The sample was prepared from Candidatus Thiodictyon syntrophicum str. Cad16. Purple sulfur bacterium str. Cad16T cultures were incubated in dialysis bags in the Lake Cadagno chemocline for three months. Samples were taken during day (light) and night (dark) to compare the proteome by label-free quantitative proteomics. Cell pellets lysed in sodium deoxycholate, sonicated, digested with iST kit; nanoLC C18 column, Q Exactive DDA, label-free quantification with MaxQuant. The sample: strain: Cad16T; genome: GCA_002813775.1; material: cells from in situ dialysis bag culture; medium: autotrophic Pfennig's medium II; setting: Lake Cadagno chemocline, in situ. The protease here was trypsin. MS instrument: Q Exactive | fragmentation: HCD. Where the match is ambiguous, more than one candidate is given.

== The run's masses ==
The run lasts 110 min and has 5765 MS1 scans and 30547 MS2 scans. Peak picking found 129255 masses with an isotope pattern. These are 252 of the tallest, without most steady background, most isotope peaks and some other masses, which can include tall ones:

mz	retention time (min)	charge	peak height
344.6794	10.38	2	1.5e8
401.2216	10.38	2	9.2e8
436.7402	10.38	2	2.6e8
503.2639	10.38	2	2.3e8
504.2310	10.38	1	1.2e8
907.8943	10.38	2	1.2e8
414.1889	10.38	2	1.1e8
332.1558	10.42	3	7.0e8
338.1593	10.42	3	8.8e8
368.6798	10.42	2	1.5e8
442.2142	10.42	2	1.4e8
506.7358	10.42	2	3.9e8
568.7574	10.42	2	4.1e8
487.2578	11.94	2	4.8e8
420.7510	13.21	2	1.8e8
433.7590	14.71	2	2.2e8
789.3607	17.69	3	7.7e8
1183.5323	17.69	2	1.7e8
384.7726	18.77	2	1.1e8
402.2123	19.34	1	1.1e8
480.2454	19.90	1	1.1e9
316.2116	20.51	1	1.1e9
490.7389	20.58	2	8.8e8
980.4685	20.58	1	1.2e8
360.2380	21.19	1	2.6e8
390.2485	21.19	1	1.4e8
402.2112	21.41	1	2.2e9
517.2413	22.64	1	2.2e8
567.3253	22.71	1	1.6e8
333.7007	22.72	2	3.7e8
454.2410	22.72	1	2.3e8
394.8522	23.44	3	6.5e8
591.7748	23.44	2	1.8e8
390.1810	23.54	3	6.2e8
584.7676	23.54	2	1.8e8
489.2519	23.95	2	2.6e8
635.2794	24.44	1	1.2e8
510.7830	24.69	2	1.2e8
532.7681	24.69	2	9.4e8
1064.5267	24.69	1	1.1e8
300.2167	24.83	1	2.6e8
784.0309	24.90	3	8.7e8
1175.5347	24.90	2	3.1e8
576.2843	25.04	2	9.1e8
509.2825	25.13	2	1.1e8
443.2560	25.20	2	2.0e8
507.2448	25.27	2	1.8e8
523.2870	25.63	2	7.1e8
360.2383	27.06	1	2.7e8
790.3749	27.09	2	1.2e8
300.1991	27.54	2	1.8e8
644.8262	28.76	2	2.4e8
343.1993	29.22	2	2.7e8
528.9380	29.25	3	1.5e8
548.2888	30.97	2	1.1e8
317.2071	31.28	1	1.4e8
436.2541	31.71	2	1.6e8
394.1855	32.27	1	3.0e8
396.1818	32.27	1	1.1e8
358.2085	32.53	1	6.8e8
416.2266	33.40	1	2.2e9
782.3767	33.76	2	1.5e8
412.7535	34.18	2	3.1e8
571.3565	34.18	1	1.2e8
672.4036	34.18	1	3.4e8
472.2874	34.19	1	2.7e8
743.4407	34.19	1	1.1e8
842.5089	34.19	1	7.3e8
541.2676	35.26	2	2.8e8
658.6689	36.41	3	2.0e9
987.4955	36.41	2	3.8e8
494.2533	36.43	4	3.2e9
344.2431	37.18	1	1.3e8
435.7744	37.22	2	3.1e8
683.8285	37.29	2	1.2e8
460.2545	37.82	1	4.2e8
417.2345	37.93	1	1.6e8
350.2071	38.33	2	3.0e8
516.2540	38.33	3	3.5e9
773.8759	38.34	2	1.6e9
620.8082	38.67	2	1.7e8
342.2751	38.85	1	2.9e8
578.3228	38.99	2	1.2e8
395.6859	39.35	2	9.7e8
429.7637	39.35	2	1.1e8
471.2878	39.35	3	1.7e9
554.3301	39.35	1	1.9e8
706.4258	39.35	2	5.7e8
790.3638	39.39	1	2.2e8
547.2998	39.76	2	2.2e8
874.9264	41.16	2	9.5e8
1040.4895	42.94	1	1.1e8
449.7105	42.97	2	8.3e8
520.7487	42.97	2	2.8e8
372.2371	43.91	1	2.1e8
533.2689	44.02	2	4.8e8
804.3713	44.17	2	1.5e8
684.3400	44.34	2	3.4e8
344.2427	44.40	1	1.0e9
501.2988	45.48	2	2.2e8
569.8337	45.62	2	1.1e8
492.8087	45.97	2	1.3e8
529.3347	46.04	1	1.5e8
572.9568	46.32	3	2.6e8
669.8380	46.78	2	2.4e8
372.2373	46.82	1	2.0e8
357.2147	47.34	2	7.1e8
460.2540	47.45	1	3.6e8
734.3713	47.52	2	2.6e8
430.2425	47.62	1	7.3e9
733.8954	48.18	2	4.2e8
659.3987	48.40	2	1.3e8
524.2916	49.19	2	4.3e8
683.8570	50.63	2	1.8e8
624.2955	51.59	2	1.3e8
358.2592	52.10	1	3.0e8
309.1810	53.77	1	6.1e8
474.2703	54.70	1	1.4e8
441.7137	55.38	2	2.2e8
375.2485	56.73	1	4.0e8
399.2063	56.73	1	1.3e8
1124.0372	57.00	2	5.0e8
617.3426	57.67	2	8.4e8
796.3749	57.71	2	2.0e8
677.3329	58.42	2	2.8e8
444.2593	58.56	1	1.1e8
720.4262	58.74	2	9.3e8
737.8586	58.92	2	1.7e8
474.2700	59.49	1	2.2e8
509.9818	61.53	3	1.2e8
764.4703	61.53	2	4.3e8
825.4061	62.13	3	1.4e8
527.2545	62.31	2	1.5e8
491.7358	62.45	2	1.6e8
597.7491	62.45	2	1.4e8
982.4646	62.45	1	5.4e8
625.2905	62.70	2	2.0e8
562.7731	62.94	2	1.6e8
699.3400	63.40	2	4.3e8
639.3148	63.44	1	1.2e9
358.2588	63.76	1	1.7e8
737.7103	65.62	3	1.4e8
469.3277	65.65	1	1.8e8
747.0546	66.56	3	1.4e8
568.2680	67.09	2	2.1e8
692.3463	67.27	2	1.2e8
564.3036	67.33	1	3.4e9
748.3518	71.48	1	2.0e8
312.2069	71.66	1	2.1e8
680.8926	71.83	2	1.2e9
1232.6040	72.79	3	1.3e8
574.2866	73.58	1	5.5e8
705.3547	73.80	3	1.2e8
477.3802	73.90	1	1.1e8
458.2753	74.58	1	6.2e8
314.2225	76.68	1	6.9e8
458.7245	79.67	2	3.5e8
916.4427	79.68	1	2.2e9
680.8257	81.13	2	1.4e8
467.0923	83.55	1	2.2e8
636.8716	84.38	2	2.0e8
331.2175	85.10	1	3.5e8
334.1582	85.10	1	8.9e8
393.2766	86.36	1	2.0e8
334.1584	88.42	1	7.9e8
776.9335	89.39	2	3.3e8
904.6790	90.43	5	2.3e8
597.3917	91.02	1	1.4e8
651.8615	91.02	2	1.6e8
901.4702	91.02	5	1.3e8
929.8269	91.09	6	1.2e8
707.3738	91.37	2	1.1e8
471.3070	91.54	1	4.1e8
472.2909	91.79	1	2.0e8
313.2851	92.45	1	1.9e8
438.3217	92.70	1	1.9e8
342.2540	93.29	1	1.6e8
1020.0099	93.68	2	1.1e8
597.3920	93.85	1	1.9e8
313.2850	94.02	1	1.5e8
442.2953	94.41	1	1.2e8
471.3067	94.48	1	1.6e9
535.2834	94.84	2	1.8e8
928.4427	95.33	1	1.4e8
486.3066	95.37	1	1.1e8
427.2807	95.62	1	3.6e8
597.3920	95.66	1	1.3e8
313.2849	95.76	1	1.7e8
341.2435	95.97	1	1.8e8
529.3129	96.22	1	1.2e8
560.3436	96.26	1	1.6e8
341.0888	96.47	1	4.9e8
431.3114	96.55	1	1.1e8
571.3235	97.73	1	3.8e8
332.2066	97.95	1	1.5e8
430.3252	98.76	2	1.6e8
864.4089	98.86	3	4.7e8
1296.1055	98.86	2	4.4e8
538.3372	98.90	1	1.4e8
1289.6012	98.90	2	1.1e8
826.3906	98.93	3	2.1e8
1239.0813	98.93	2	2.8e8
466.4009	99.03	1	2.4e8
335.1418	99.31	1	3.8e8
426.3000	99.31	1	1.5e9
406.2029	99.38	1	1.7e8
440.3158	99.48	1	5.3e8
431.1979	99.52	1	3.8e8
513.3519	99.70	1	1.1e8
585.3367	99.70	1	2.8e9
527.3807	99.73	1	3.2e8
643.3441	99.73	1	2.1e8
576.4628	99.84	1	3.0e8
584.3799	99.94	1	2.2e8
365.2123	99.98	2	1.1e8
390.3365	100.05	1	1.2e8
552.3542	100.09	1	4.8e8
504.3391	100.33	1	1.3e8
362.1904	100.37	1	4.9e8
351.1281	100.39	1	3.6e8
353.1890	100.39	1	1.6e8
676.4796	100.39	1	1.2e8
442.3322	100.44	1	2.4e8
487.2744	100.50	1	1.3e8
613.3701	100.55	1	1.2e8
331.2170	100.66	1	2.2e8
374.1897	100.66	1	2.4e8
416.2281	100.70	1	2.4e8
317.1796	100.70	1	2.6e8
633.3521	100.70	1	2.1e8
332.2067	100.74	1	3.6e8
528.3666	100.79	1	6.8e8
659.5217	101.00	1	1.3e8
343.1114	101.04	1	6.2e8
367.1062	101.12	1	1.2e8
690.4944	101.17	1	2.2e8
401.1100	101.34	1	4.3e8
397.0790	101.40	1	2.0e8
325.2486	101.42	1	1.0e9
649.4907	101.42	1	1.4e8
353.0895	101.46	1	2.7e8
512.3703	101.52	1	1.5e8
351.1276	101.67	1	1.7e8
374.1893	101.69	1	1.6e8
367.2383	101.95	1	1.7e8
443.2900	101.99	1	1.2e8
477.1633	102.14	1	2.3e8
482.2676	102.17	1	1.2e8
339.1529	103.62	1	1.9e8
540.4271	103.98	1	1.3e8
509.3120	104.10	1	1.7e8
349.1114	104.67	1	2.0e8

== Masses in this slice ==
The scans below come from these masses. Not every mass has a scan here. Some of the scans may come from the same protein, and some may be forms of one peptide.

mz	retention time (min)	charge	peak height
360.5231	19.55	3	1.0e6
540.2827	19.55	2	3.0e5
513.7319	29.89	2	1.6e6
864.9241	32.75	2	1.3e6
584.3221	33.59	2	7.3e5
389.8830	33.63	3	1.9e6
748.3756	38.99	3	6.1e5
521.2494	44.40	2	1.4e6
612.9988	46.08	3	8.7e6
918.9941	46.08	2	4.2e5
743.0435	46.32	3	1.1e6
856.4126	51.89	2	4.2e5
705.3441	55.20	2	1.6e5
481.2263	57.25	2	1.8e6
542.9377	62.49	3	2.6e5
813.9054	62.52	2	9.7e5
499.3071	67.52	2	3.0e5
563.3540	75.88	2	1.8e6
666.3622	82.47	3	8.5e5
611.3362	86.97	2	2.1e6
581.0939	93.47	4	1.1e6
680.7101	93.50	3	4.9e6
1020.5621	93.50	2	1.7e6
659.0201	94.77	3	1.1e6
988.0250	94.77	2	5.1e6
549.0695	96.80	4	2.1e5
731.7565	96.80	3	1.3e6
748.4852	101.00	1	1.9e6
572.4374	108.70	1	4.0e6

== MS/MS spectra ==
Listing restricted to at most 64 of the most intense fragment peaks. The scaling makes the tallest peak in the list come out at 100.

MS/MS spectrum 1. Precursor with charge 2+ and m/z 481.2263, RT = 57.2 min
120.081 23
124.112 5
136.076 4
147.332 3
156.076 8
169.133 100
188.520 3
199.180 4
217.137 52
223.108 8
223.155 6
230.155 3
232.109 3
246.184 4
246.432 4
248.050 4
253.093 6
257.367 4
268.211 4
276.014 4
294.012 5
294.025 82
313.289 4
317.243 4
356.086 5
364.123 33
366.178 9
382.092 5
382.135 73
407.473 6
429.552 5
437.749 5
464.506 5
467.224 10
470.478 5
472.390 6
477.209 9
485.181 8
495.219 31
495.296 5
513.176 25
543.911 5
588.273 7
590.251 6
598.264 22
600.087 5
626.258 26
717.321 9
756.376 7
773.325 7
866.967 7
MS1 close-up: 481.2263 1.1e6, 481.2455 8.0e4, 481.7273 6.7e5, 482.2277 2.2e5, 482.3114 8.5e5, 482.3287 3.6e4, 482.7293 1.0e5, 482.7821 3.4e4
Annotated peaks: y2 +FG at 223.11, y5 +DHI at 588.27, y6 +E at 717.32, b5 at 626.26, a2 at 217.14, a5 at 598.26, imm(F) at 120.08
Peptide call: LMEDHIFG 70%; alternatively something unlisted 30%

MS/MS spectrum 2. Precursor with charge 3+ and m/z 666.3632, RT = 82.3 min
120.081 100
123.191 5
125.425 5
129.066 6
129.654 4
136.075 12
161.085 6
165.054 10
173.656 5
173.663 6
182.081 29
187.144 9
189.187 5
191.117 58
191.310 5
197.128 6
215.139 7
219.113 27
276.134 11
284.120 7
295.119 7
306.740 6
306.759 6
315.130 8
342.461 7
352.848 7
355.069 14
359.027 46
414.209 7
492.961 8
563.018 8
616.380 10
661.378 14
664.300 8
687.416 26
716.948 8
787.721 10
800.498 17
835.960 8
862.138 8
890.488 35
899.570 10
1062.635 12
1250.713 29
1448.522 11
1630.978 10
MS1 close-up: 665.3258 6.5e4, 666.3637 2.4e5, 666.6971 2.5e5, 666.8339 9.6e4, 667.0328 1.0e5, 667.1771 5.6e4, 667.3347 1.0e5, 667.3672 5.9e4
Annotated peaks: y5 at 616.38, y6 +A at 687.42, y7 +L at 800.50, y8 +V at 899.57, y9 +Y at 1062.64, y11 +TS at 1250.71, y12++ +A at 661.38, b2 +FA at 219.11, b3 +G at 276.13, a2 at 191.12, int(AG) at 129.07, int(TL-CO) at 187.14, int(TL-H2O) at 197.13, int(TL) at 215.14, int(AGAD) at 315.13, imm(F) at 120.08, imm(Y) at 136.08
Peptide call: FAGADTLATSYVLAEALRK 99%

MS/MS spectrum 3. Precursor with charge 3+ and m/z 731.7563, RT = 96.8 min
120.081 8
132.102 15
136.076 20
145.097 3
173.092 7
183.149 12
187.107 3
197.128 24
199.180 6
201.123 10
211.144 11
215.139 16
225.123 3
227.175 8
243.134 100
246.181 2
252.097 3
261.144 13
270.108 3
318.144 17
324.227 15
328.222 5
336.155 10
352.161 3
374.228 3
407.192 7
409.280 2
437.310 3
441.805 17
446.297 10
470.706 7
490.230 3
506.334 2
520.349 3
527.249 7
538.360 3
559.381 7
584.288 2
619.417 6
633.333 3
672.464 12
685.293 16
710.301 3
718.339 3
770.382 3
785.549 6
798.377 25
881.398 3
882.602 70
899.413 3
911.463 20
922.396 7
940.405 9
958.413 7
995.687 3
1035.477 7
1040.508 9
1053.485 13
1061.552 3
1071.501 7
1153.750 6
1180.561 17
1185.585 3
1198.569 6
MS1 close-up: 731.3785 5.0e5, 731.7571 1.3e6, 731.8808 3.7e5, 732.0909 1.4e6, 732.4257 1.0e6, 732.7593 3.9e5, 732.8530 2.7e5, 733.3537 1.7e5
Annotated peaks: y2 +VK at 246.18, y4 +TV at 446.30, y5 +I at 559.38, y6 +L at 672.46, y7 +L at 785.55, y8 +P at 882.60, y8++ at 441.81, y9 +L at 995.69, y11 +GT at 1153.75, b3 +VDH at 352.16, b6 +GFE at 685.29, b7 +I at 798.38, b8 +L at 911.46, b9 +E at 1040.51, b11 +GT at 1198.57, y3-NH3 at 328.22, y4-NH3++ at 215.14, b11-H2O at 1180.56, a2 at 187.11, a7 at 770.38, int(LPL) at 324.23, int(LPLL) at 437.31, int(PLLIT) at 538.36, imm(F) at 120.08
Peptide call: VDHGFEILEGTLPLLITVVK 99%

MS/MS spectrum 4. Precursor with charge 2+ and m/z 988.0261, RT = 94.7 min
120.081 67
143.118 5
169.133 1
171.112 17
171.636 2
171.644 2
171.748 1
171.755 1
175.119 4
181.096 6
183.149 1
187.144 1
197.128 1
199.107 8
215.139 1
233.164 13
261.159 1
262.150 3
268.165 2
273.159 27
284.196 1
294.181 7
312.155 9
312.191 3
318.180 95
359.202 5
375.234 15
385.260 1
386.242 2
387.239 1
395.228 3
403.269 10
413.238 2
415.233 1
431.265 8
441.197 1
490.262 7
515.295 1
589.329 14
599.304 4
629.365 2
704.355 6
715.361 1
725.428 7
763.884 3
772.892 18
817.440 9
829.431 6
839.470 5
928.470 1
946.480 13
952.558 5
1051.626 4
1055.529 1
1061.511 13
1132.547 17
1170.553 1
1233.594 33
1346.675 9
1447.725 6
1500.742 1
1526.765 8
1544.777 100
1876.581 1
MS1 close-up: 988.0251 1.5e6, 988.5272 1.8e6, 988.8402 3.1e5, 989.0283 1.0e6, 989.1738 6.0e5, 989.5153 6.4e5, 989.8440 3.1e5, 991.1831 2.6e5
Annotated peaks: y1 +R at 175.12, y2 +S at 262.15, y3 +L at 375.23, y4 +D at 490.26, y5 +V at 589.33, y6 +D at 704.36, y7 +L at 817.44, y8 +E at 946.48, y9 +D at 1061.51, y10 +A at 1132.55, y11 +T at 1233.59, y12 +L at 1346.68, y13 +T at 1447.73, y14 +P at 1544.78, y14++ at 772.89, y15++ +I at 829.43, b2 +GL at 171.11, b3 +F at 318.18, b4 +I at 431.27, b6 +PT at 629.37, y8-H2O at 928.47, y13-H2O++ at 715.36, y14-H2O at 1526.77, y14-H2O++ at 763.88, a2 at 143.12, a4 at 403.27, int(PT-H2O) at 181.10, int(TL-CO) at 187.14, int(TL-H2O) at 197.13, int(PT) at 199.11, int(TL) at 215.14, int(LF-CO) at 233.16, int(LF) at 261.16, int(IPT-H2O) at 294.18, int(IPT) at 312.19, int(PTLT) at 413.24, int(PTLTAD) at 599.30, imm(F) at 120.08
Peptide call: GLFIPTLTADELDVDLSR 99%

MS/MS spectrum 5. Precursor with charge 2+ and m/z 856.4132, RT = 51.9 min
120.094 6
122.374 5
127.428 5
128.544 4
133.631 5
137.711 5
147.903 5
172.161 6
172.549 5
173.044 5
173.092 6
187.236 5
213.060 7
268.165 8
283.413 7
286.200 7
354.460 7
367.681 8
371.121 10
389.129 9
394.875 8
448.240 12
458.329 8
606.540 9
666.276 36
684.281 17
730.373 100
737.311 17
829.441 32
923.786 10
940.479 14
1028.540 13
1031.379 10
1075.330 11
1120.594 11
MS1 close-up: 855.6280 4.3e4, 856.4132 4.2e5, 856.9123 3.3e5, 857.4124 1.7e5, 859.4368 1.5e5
Annotated peaks: y4 at 448.24, y7 +GPQ at 730.37, y8 +V at 829.44, y10 +AQ at 1028.54, b7 at 684.28, y9-NH3 at 940.48, b7-H2O at 666.28, b8-H2O at 737.31, a3 at 268.17, int(TA) at 173.09, int(DGDT) at 389.13
Peptide call: [Gln->pyro-Glu]-QAIDGDTAQVGPQTAEK 90%

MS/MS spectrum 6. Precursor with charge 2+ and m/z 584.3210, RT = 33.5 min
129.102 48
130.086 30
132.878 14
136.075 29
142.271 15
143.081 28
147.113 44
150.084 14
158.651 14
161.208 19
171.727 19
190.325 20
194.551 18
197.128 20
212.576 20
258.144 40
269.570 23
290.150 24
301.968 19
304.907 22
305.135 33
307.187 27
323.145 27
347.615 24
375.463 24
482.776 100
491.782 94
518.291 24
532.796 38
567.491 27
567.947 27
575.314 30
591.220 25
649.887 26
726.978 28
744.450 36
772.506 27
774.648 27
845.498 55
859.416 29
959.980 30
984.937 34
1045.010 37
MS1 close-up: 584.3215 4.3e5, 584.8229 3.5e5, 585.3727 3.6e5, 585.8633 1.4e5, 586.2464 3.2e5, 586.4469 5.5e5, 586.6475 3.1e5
Annotated peaks: y1 +K at 147.11, y6 at 744.45, y7 +T at 845.50, y8++ +H at 491.78, b3 +NAH at 323.15, y1-H2O at 129.10, y1-NH3 at 130.09, y2-H2O at 258.14, y8-H2O++ at 482.78, b3-H2O at 305.14, precursor-H2O++ at 575.31
Peptide call: NAHTLLELEK 99%

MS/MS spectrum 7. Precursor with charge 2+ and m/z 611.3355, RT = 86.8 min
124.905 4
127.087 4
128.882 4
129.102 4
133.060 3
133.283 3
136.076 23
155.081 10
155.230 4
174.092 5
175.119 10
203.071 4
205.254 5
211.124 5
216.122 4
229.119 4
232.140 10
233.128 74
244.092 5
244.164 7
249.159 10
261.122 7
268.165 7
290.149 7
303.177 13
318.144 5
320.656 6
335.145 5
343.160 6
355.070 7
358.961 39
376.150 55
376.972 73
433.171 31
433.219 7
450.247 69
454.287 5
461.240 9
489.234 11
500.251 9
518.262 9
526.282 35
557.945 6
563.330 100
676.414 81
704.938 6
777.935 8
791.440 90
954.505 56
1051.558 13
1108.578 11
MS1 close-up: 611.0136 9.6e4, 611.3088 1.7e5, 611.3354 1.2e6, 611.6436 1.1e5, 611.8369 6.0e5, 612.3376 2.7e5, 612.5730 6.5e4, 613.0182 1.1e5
Annotated peaks: y1 +R at 175.12, y2 +G at 232.14, y3 +A at 303.18, y4 +F at 450.25, y5 +I at 563.33, y6 +I at 676.41, y7 +D at 791.44, y8 +Y at 954.51, y9 +P at 1051.56, y9++ at 526.28, y10 +G at 1108.58, b3 +LGP at 268.17, y4-NH3 at 433.22, int(GP-CO) at 127.09, int(GP) at 155.08, int(DI) at 229.12, int(PY-CO) at 233.13, int(PY) at 261.12, int(GPY) at 318.14, int(PYD) at 376.15, int(GPYD) at 433.17, int(PYDI) at 489.23, imm(Y) at 136.08
Peptide call: LGPYDIIFAGR 99%

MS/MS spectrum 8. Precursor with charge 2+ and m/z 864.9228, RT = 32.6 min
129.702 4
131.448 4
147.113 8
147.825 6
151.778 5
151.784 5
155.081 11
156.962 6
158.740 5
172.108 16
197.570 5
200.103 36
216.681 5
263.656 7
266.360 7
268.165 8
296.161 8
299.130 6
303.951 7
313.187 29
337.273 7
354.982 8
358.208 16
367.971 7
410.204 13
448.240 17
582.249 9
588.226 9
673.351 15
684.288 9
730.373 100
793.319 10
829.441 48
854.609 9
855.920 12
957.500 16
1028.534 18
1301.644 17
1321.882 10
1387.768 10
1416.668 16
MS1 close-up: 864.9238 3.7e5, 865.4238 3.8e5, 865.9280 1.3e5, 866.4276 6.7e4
Relative to scan 5, this peptide measures about 17.02 Da heavier. The peaks in common include scan 5's y4, y7, y8 and y10.
Annotated peaks: y1 +K at 147.11, y4 +TAE at 448.24, y6 +PQ at 673.35, y7 +G at 730.37, y8 +V at 829.44, y9 +Q at 957.50, y10 +A at 1028.53, y13 +GDT at 1301.64, y14 +D at 1416.67, b2 +QA at 200.10, b3 +I at 313.19, b3-NH3 at 296.16, b4-H2O at 410.20, b6-H2O at 582.25, b7-NH3 at 684.29, a2 at 172.11, precursor-H2O++ at 855.92, int(GP) at 155.08
Peptide call: QAIDGDTAQVGPQTAEK 99%

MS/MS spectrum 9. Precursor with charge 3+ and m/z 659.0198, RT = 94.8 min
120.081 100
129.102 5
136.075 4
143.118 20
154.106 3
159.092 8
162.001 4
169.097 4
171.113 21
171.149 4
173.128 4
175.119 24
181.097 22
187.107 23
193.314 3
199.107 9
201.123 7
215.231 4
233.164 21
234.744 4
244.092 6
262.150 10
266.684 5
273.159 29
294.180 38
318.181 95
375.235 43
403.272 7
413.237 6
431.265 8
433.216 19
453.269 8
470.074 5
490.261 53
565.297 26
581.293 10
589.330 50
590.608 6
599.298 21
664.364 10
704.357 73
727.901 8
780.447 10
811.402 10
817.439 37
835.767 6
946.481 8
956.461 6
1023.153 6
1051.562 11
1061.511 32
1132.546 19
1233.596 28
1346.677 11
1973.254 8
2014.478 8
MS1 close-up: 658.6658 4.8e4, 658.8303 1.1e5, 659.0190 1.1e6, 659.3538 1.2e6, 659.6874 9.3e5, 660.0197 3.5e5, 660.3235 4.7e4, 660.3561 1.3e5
Same neutral mass as scan 4, at another charge and at about the same time. The peaks in common include that scan's y5, y6, y7, y8, y9, y10, y11 and y12.
Annotated peaks: y1 +R at 175.12, y2 +S at 262.15, y3 +L at 375.24, y4 +D at 490.26, y5 +V at 589.33, y6 +D at 704.36, y7 +L at 817.44, y8 +E at 946.48, y9 +D at 1061.51, y10 +A at 1132.55, y11 +T at 1233.60, y12 +L at 1346.68, b2 +GL at 171.11, b3 +F at 318.18, b4 +I at 431.27, a2 at 143.12, a4 at 403.27, int(LS-CO) at 173.13, int(PT-H2O) at 181.10, int(PT) at 199.11, int(LS) at 201.12, int(PTLT) at 413.24, int(PTLTAD) at 599.30, imm(F) at 120.08
Peptide call: GLFIPTLTADELDVDLSR 99%

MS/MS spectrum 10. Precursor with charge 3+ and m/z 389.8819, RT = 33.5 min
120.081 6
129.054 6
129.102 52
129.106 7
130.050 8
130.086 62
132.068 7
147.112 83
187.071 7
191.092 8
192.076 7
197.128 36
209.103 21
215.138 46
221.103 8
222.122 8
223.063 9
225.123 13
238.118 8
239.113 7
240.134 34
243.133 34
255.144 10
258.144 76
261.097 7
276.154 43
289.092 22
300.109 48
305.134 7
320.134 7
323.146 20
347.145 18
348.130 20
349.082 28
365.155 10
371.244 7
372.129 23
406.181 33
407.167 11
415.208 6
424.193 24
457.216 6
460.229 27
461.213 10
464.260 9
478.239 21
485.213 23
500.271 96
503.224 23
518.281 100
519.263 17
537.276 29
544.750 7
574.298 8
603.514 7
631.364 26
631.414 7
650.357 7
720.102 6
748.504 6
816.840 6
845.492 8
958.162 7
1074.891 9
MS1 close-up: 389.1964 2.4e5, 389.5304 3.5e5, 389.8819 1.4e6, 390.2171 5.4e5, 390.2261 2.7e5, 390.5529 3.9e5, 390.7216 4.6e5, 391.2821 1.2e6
The same neutral mass as scan 6, in a different charge state and at about the same time. The peaks in common include scan 6's b3, y1 and y7.
Annotated peaks: y1 +K at 147.11, y2 +E at 276.15, y4 +EL at 518.28, y5 +L at 631.36, y7 +TL at 845.49, b3 +NAH at 323.15, b4 +T at 424.19, b5 +L at 537.28, b6 +L at 650.36, y1-H2O at 129.10, y1-NH3 at 130.09, y2-H2O at 258.14, y4-H2O at 500.27, b3-H2O at 305.13, b4-H2O at 406.18, b4-NH3 at 407.17, b5-H2O at 519.26, int(TL-H2O) at 197.13, int(AH) at 209.10, int(TL) at 215.14, int(HT-H2O) at 221.10, int(LE-H2O) at 225.12, int(HT) at 239.11, int(LE) at 243.13
Peptide call: NAHTLLELEK 90%

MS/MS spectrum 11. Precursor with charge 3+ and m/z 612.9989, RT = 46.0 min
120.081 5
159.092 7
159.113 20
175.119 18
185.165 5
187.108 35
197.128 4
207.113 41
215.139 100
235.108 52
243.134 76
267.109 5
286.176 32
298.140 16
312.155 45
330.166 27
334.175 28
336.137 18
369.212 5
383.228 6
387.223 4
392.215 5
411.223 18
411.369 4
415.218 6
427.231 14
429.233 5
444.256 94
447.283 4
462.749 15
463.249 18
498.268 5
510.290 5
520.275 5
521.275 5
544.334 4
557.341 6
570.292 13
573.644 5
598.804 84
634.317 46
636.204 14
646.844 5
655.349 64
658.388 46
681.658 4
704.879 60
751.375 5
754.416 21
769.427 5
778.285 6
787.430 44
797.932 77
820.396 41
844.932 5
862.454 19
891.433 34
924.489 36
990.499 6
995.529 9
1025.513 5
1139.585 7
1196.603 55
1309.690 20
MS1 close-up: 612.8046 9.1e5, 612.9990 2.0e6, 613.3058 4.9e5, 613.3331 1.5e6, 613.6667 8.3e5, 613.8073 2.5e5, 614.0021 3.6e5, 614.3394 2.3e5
Annotated peaks: y1 +R at 175.12, y4 +PAT at 444.26, y5 +I at 557.34, y6 +T at 658.39, y7 +E at 787.43, y8 +H at 924.49, y8++ at 462.75, y9 +A at 995.53, y9++ at 498.27, y11 +GS at 1139.59, y11++ at 570.29, y12 +G at 1196.60, y12++ at 598.80, y13 +L at 1309.69, y13++ at 655.35, y14++ +V at 704.88, y15++ +V at 754.42, y16++ +S at 797.93, y17++ +E at 862.45, b2 +IE at 243.13, b3 +S at 330.17, b4 +V at 429.23, y4-NH3 at 427.23, y7-H2O at 769.43, b3-H2O at 312.16, b4-H2O at 411.22, b5-H2O at 510.29, a2 at 215.14, int(SV-CO) at 159.11, int(SV) at 187.11, int(HE) at 267.11, int(SVV) at 286.18, int(TIPA) at 383.23, int(ESVV) at 415.22, y8++ M+1 at 463.25
Peptide call: IESVVLGGSAHETIPATR 99%

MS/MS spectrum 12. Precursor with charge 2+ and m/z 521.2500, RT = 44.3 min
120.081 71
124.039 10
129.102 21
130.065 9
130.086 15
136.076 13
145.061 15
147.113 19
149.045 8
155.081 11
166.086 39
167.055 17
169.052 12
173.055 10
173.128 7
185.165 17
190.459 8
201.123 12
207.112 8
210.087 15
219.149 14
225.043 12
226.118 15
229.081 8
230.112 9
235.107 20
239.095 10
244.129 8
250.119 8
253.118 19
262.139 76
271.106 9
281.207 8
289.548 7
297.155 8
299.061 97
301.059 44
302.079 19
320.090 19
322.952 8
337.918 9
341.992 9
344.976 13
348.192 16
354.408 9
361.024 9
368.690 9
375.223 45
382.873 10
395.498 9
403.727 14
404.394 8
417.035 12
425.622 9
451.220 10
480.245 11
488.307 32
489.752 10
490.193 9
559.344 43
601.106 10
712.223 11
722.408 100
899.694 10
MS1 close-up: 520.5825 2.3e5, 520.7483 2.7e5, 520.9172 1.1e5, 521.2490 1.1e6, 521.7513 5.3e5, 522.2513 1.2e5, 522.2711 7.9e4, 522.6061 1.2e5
Annotated peaks: y1 +K at 147.11, y2 +D at 262.14, y3 +I at 375.22, y4 +L at 488.31, y5 +A at 559.34, y6 +Y at 722.41, b2 +DG at 173.06, b3 +M[Oxidation] at 320.09, y1-H2O at 129.10, y1-NH3 at 130.09, y2-H2O at 244.13, b3-H2O at 302.08, b5-CH4SO at 490.19, a2 at 145.06, int(YAL) at 348.19, imm(Y) at 136.08
Peptide call: DGM[Oxidation]YALIDK 99%

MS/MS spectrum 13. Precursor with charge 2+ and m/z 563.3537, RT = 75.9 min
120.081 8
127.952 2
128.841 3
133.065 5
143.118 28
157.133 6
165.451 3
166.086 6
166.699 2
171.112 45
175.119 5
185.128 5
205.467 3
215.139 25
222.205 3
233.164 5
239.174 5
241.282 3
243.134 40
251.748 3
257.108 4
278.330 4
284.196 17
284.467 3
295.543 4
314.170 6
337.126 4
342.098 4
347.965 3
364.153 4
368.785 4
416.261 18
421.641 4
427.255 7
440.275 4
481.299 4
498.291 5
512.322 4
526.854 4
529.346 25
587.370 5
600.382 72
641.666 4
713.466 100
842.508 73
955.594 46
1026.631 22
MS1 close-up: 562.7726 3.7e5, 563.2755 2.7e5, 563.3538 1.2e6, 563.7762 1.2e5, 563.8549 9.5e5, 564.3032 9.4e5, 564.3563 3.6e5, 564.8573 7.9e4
Annotated peaks: y1 +R at 175.12, y3 +QL at 416.26, y4 +L at 529.35, y5 +A at 600.38, y6 +L at 713.47, y7 +E at 842.51, y8 +L at 955.59, y9 +A at 1026.63, b2 +VA at 171.11, b3 +L at 284.20, y4-NH3 at 512.32, a2 at 143.12, int(AL-CO) at 157.13, int(AL) at 185.13, int(LE-CO) at 215.14, int(LE) at 243.13, int(ALE) at 314.17, int(ALEL) at 427.26
Peptide call: VALELALQLR 99%

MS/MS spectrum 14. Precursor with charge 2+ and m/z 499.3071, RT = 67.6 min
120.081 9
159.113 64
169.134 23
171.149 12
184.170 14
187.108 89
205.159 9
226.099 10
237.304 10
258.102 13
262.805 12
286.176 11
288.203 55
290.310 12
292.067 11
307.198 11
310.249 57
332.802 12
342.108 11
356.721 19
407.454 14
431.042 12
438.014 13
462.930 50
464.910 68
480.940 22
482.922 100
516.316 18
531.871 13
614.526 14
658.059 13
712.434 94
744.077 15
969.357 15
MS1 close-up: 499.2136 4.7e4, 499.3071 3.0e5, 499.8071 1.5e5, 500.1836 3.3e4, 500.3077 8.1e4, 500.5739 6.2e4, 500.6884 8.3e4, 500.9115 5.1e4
Annotated peaks: y2 +LR at 288.20, y4 +LD at 516.32, y6 +PV at 712.43, y6++ at 356.72, b2 +SV at 187.11, b3 +V at 286.18, a2 at 159.11
Peptide call: SVVPVLDLR 98%

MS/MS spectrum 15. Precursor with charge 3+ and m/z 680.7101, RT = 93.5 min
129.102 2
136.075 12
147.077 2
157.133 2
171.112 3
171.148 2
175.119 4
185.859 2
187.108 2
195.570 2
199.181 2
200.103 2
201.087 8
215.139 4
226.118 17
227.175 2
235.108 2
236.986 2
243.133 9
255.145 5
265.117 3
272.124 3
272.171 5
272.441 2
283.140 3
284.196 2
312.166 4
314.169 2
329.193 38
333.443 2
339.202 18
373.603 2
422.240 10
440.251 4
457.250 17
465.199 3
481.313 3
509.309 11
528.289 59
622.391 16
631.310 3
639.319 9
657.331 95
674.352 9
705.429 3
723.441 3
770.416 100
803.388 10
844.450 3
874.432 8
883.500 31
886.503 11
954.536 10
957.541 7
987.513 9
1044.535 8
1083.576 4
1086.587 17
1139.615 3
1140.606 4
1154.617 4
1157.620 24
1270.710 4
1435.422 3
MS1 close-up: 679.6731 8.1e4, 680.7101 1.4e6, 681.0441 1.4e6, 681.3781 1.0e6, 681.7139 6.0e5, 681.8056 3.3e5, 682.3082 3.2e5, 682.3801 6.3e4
Annotated peaks: y1 +R at 175.12, y2 +P at 272.17, y3 +G at 329.19, y4 +Q at 457.25, y5 +A at 528.29, y6 +E at 657.33, y7 +L at 770.42, y8 +I at 883.50, y9 +A at 954.54, y10 +E at 1083.58, y11 +A at 1154.62, b2 +LG at 171.11, b3 +L at 284.20, b5 +PQ at 509.31, b6 +I at 622.39, b7 +T at 723.44, b8 +Y at 886.50, b9 +A at 957.54, b10 +E at 1086.59, b11 +A at 1157.62, b12 +I at 1270.71, y2-NH3 at 255.15, y3-NH3 at 312.17, y6-H2O at 639.32, b7-H2O at 705.43, b11-H2O at 1139.62, a5 at 481.31, int(IL-CO) at 199.18, int(AQ) at 200.10, int(AE) at 201.09, int(IT) at 215.14, int(PQ) at 226.12, int(IL) at 227.18, int(YA) at 235.11, int(LE) at 243.13, int(TY) at 265.12, int(AEA) at 272.12, int(QGP) at 283.14, int(EAI) at 314.17, int(LPQ) at 339.20, int(PQIT) at 440.25, int(TYAE) at 465.20, int(PQITYA) at 674.35, imm(Y) at 136.08
Peptide call: LGLPQITYAEAILEAQGPR 99%

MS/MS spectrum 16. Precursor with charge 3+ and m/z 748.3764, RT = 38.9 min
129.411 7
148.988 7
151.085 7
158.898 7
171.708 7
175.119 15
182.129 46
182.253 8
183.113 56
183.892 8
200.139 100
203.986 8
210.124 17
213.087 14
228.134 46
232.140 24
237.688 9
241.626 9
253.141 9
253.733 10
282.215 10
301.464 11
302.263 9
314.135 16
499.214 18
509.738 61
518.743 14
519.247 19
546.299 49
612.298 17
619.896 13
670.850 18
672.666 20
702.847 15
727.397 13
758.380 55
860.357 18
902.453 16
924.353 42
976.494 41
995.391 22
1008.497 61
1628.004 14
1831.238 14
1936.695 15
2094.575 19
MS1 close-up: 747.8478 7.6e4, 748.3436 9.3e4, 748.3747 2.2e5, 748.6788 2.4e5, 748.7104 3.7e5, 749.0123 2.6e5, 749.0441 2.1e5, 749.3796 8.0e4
Annotated peaks: y1 +R at 175.12, y5 at 546.30, y7 +PD at 758.38, y13++ at 702.85, y17++ at 902.45, y19++ +PD at 1008.50, y19+++ at 672.67, b2 +QV at 228.13, b6 at 612.30, y13-CH4SO++ at 670.85, y19-CH4SO++ at 976.49, b2-H2O at 210.12, a2 at 200.14, int(PDT) at 314.14, int(PDTAN) at 499.21
Peptide call: QVPDTANISGQVM[Oxidation]KPDGTVNR 90%

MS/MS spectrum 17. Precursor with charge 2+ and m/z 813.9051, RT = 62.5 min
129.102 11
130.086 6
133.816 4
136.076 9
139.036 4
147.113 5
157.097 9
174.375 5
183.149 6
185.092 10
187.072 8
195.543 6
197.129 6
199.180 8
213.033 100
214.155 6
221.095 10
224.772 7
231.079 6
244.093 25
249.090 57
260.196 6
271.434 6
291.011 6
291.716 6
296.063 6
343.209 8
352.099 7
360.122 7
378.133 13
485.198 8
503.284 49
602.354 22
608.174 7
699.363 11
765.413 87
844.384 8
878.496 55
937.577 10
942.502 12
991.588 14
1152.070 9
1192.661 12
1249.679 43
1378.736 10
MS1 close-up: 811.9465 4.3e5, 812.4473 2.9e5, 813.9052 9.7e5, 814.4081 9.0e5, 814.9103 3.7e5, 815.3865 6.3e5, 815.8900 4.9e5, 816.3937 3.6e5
Annotated peaks: y1 +K at 147.11, y2 +L at 260.20, y4 +DQ at 503.28, y5 +V at 602.35, y6 +Y at 765.41, y7 +L at 878.50, y8 +L at 991.59, y10 +NS at 1192.66, y11 +G at 1249.68, y12 +E at 1378.74, b2 +M[Oxidation]T at 249.09, b3 +E at 378.13, y1-H2O at 129.10, y1-NH3 at 130.09, b2-CH4SO at 185.09, b2-H2O at 231.08, b3-H2O at 360.12, b5-CH4SO at 485.20, b8-H2O at 844.38, a2 at 221.10, int(EG) at 187.07, int(DQ) at 244.09, imm(Y) at 136.08
Peptide call: M[Oxidation]TEGNSLLYVDQLK 99%

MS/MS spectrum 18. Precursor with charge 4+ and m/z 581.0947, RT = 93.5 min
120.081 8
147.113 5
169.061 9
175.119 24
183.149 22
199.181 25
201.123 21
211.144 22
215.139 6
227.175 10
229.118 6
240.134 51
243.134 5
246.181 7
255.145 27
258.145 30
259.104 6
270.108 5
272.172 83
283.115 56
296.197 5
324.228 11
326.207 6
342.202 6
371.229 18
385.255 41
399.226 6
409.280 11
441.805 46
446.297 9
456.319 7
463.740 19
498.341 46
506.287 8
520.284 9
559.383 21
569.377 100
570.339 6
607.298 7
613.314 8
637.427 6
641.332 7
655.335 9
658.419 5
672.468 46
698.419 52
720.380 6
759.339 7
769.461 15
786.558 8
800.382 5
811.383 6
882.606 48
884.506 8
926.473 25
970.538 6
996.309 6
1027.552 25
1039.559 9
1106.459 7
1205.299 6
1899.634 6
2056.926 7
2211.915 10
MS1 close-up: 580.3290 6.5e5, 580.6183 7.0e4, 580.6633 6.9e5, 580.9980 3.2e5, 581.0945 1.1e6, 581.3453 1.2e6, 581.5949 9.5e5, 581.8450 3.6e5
Compared with scan 3, the neutral mass is about 128.10 Da heavier. Recurring here: scan 3's y2, y4, y5, y6, y8 and y8++. Shifted by that mass: scan 3's b7 to 926.47 (b8 here), b8 to 1039.56 (b9 here).
Annotated peaks: y1 +K at 147.11, y2 +V at 246.18, y4 +TV at 446.30, y5 +I at 559.38, y6 +L at 672.47, y8 +PL at 882.61, y8++ at 441.81, b8 at 926.47, b8++ at 463.74, b9 +L at 1039.56, b9++ at 520.28, b11++ +EG at 613.31, b13++ +TL at 720.38, y4-NH3++ at 215.14, b2-NH3 at 211.14, int(LPL) at 324.23, int(PLLITV) at 637.43, imm(F) at 120.08
Peptide call: KVDHGFEILEGTLPLLITVVK 99%
Another precursor seems to contribute: GSILLDLGSNAEALIPR, 3+, precursor 580.33. Ions: y1 at 175.12, b3 at 258.15, y2 at 272.17, b4 at 371.23, y3 at 385.26, y4 at 498.34, y5 at 569.38, y6 at 698.42, y7 at 769.46, y9 at 970.54, y10 at 1027.55

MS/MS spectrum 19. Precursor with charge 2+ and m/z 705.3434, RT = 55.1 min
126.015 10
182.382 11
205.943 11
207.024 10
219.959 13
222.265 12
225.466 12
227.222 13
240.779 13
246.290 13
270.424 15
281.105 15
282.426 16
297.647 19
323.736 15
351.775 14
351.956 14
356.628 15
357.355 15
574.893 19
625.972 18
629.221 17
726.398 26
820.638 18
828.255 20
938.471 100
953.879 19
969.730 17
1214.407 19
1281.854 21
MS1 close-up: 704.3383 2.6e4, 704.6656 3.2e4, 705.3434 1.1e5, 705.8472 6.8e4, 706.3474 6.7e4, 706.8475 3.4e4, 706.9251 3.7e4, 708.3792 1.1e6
Annotated peaks: -
Peptide call: no peptide assigned

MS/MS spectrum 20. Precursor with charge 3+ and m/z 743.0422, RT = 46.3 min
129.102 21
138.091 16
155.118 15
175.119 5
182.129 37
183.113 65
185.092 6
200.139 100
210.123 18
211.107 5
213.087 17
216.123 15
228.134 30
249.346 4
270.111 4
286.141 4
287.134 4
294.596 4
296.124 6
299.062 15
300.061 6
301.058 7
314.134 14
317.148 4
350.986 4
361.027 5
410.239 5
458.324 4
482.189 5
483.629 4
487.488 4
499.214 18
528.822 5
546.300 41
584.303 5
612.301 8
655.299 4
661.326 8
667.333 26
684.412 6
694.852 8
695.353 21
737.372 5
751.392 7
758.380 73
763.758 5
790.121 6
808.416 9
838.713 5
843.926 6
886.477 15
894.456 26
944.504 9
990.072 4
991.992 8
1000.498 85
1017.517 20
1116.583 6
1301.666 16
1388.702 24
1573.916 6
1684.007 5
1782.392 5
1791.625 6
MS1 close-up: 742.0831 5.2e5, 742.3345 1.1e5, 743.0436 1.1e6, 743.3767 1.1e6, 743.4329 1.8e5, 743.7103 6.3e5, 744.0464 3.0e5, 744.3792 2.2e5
Compared with scan 16, the neutral mass is about 16.00 Da lighter. Shared peaks include that scan's b2, b6, y1, y5 and y7. Moved by the same mass, divided by the ion's charge: scan 16's y13++ to 694.85, y17++ to 894.46, y19++ to 1000.50, y19+++ to 667.33.
Annotated peaks: y1 +R at 175.12, y5 at 546.30, y6 +D at 661.33, y7 +P at 758.38, y8 +K at 886.48, y9 +M at 1017.52, y10 +V at 1116.58, y12 +GQ at 1301.67, y13 +S at 1388.70, y13++ at 694.85, y14++ +I at 751.39, y15++ +N at 808.42, y16++ +A at 843.93, y17++ +T at 894.46, y19++ +PD at 1000.50, y19+++ at 667.33, b2 +QV at 228.13, b6 at 612.30, y19-NH3++ at 991.99, b2-H2O at 210.12, b2-NH3 at 211.11, a2 at 200.14, a6 at 584.30, precursor-NH3+++ at 737.37, int(PD-CO) at 185.09, int(PD) at 213.09, int(PDG) at 270.11, int(TAN) at 287.13, int(PDT-H2O) at 296.12, int(PDT) at 314.13, int(PDTAN) at 499.21
Peptide call: QVPDTANISGQVMKPDGTVNR 99%

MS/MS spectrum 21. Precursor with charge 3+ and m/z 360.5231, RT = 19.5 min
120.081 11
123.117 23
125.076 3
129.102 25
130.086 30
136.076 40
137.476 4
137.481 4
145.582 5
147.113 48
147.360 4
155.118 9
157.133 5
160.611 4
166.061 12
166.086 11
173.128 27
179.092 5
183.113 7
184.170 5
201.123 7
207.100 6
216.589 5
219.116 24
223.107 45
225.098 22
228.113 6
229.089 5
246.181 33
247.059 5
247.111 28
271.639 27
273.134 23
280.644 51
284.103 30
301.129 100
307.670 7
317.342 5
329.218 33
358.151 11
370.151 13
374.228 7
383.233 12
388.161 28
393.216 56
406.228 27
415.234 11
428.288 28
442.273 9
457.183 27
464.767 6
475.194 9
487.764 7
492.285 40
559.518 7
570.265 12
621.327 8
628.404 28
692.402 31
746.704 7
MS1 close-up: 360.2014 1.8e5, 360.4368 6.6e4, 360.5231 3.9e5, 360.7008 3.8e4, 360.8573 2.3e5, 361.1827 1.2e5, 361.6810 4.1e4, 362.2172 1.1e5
Annotated peaks: y1 +K at 147.11, y2 +V at 246.18, y3 +M[Oxidation] at 393.22, y4 +V at 492.29, y6 +SI at 692.40, y7++ +H at 415.23, b3 +SYH at 388.16, b4 +S at 475.19, y1-H2O at 129.10, y1-NH3 at 130.09, y3-CH4SO at 329.22, y4-CH4SO at 428.29, y6-CH4SO at 628.40, y7-CH4SO++ at 383.23, y7-H2O++ at 406.23, y8-H2O++ at 487.76, b3-H2O at 370.15, b4-H2O at 457.18, b5-H2O at 570.27, a2 at 223.11, int(SI-CO) at 173.13, int(SI-H2O) at 183.11, int(SI) at 201.12, int(VM[Oxidation]-CO) at 219.12, int(HS) at 225.10, int(VM[Oxidation]) at 247.11, int(YH-CO) at 273.13, int(YH) at 301.13, imm(Y) at 136.08
Peptide call: SYHSIVM[Oxidation]VK 99%

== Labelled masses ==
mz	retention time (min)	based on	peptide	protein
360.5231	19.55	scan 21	SYHSIVM[Oxidation]VK	Electron transfer flavoprotein subunit beta (A0A2K8U874)
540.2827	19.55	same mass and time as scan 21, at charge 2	SYHSIVM[Oxidation]VK	Electron transfer flavoprotein subunit beta (A0A2K8U874)
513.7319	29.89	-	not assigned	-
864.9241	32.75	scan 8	QAIDGDTAQVGPQTAEK	Electron transfer flavoprotein subunit beta (A0A2K8U874)
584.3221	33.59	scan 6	NAHTLLELEK	Electron transfer flavoprotein subunit beta (A0A2K8U874)
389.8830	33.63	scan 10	NAHTLLELEK	Electron transfer flavoprotein subunit beta (A0A2K8U874)
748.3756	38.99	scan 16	QVPDTANISGQVM[Oxidation]KPDGTVNR	Electron transfer flavoprotein subunit beta (A0A2K8U874)
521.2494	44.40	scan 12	DGM[Oxidation]YALIDK	Electron transfer flavoprotein subunit beta (A0A2K8U874)
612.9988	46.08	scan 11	IESVVLGGSAHETIPATR	Electron transfer flavoprotein subunit beta (A0A2K8U874)
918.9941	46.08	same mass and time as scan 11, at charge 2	IESVVLGGSAHETIPATR	Electron transfer flavoprotein subunit beta (A0A2K8U874)
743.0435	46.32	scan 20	QVPDTANISGQVMKPDGTVNR	Electron transfer flavoprotein subunit beta (A0A2K8U874)
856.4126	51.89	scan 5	[Gln->pyro-Glu]-QAIDGDTAQVGPQTAEK	Electron transfer flavoprotein subunit beta (A0A2K8U874)
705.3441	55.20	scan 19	not assigned	-
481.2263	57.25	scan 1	LMEDHIFG (uncertain)	Electron transfer flavoprotein subunit beta (A0A2K8U874), if the peptide is right
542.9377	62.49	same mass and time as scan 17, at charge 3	M[Oxidation]TEGNSLLYVDQLK	Electron transfer flavoprotein subunit beta (A0A2K8U874)
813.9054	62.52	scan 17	M[Oxidation]TEGNSLLYVDQLK	Electron transfer flavoprotein subunit beta (A0A2K8U874)
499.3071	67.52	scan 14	SVVPVLDLR	AAA+ ATPase domain-containing protein (A0A2K8U8J3)
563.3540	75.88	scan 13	VALELALQLR	Electron transfer flavoprotein subunit beta (A0A2K8U874)
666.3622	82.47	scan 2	FAGADTLATSYVLAEALRK	Electron transfer flavoprotein subunit beta (A0A2K8U874)
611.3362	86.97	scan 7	LGPYDIIFAGR	Electron transfer flavoprotein subunit beta (A0A2K8U874)
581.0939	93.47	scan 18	KVDHGFEILEGTLPLLITVVK	Electron transfer flavoprotein subunit beta (A0A2K8U874)
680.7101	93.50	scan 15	LGLPQITYAEAILEAQGPR	Electron transfer flavoprotein subunit beta (A0A2K8U874)
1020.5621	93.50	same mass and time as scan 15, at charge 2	LGLPQITYAEAILEAQGPR	Electron transfer flavoprotein subunit beta (A0A2K8U874)
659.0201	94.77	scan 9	GLFIPTLTADELDVDLSR	Electron transfer flavoprotein subunit beta (A0A2K8U874)
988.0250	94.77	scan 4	GLFIPTLTADELDVDLSR	Electron transfer flavoprotein subunit beta (A0A2K8U874)
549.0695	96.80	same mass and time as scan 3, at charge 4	VDHGFEILEGTLPLLITVVK	Electron transfer flavoprotein subunit beta (A0A2K8U874)
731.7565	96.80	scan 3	VDHGFEILEGTLPLLITVVK	Electron transfer flavoprotein subunit beta (A0A2K8U874)
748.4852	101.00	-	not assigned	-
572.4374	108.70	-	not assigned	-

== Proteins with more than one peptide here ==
- Scans 2, 3, 4, 5, 6, 7, 8, 9, 10, 11, 12, 13, 15, 16, 17, 18, 20 and 21: 14 peptides of Electron transfer flavoprotein subunit beta (THSYN_13015, A0A2K8U874, Candidatus Thiodictyon). These scans cover residues 2-31, 44-53, 93-158, 164-184, 202-225, 232-249 and 262-288 of its 296 residues. Scan 1 may belong here too.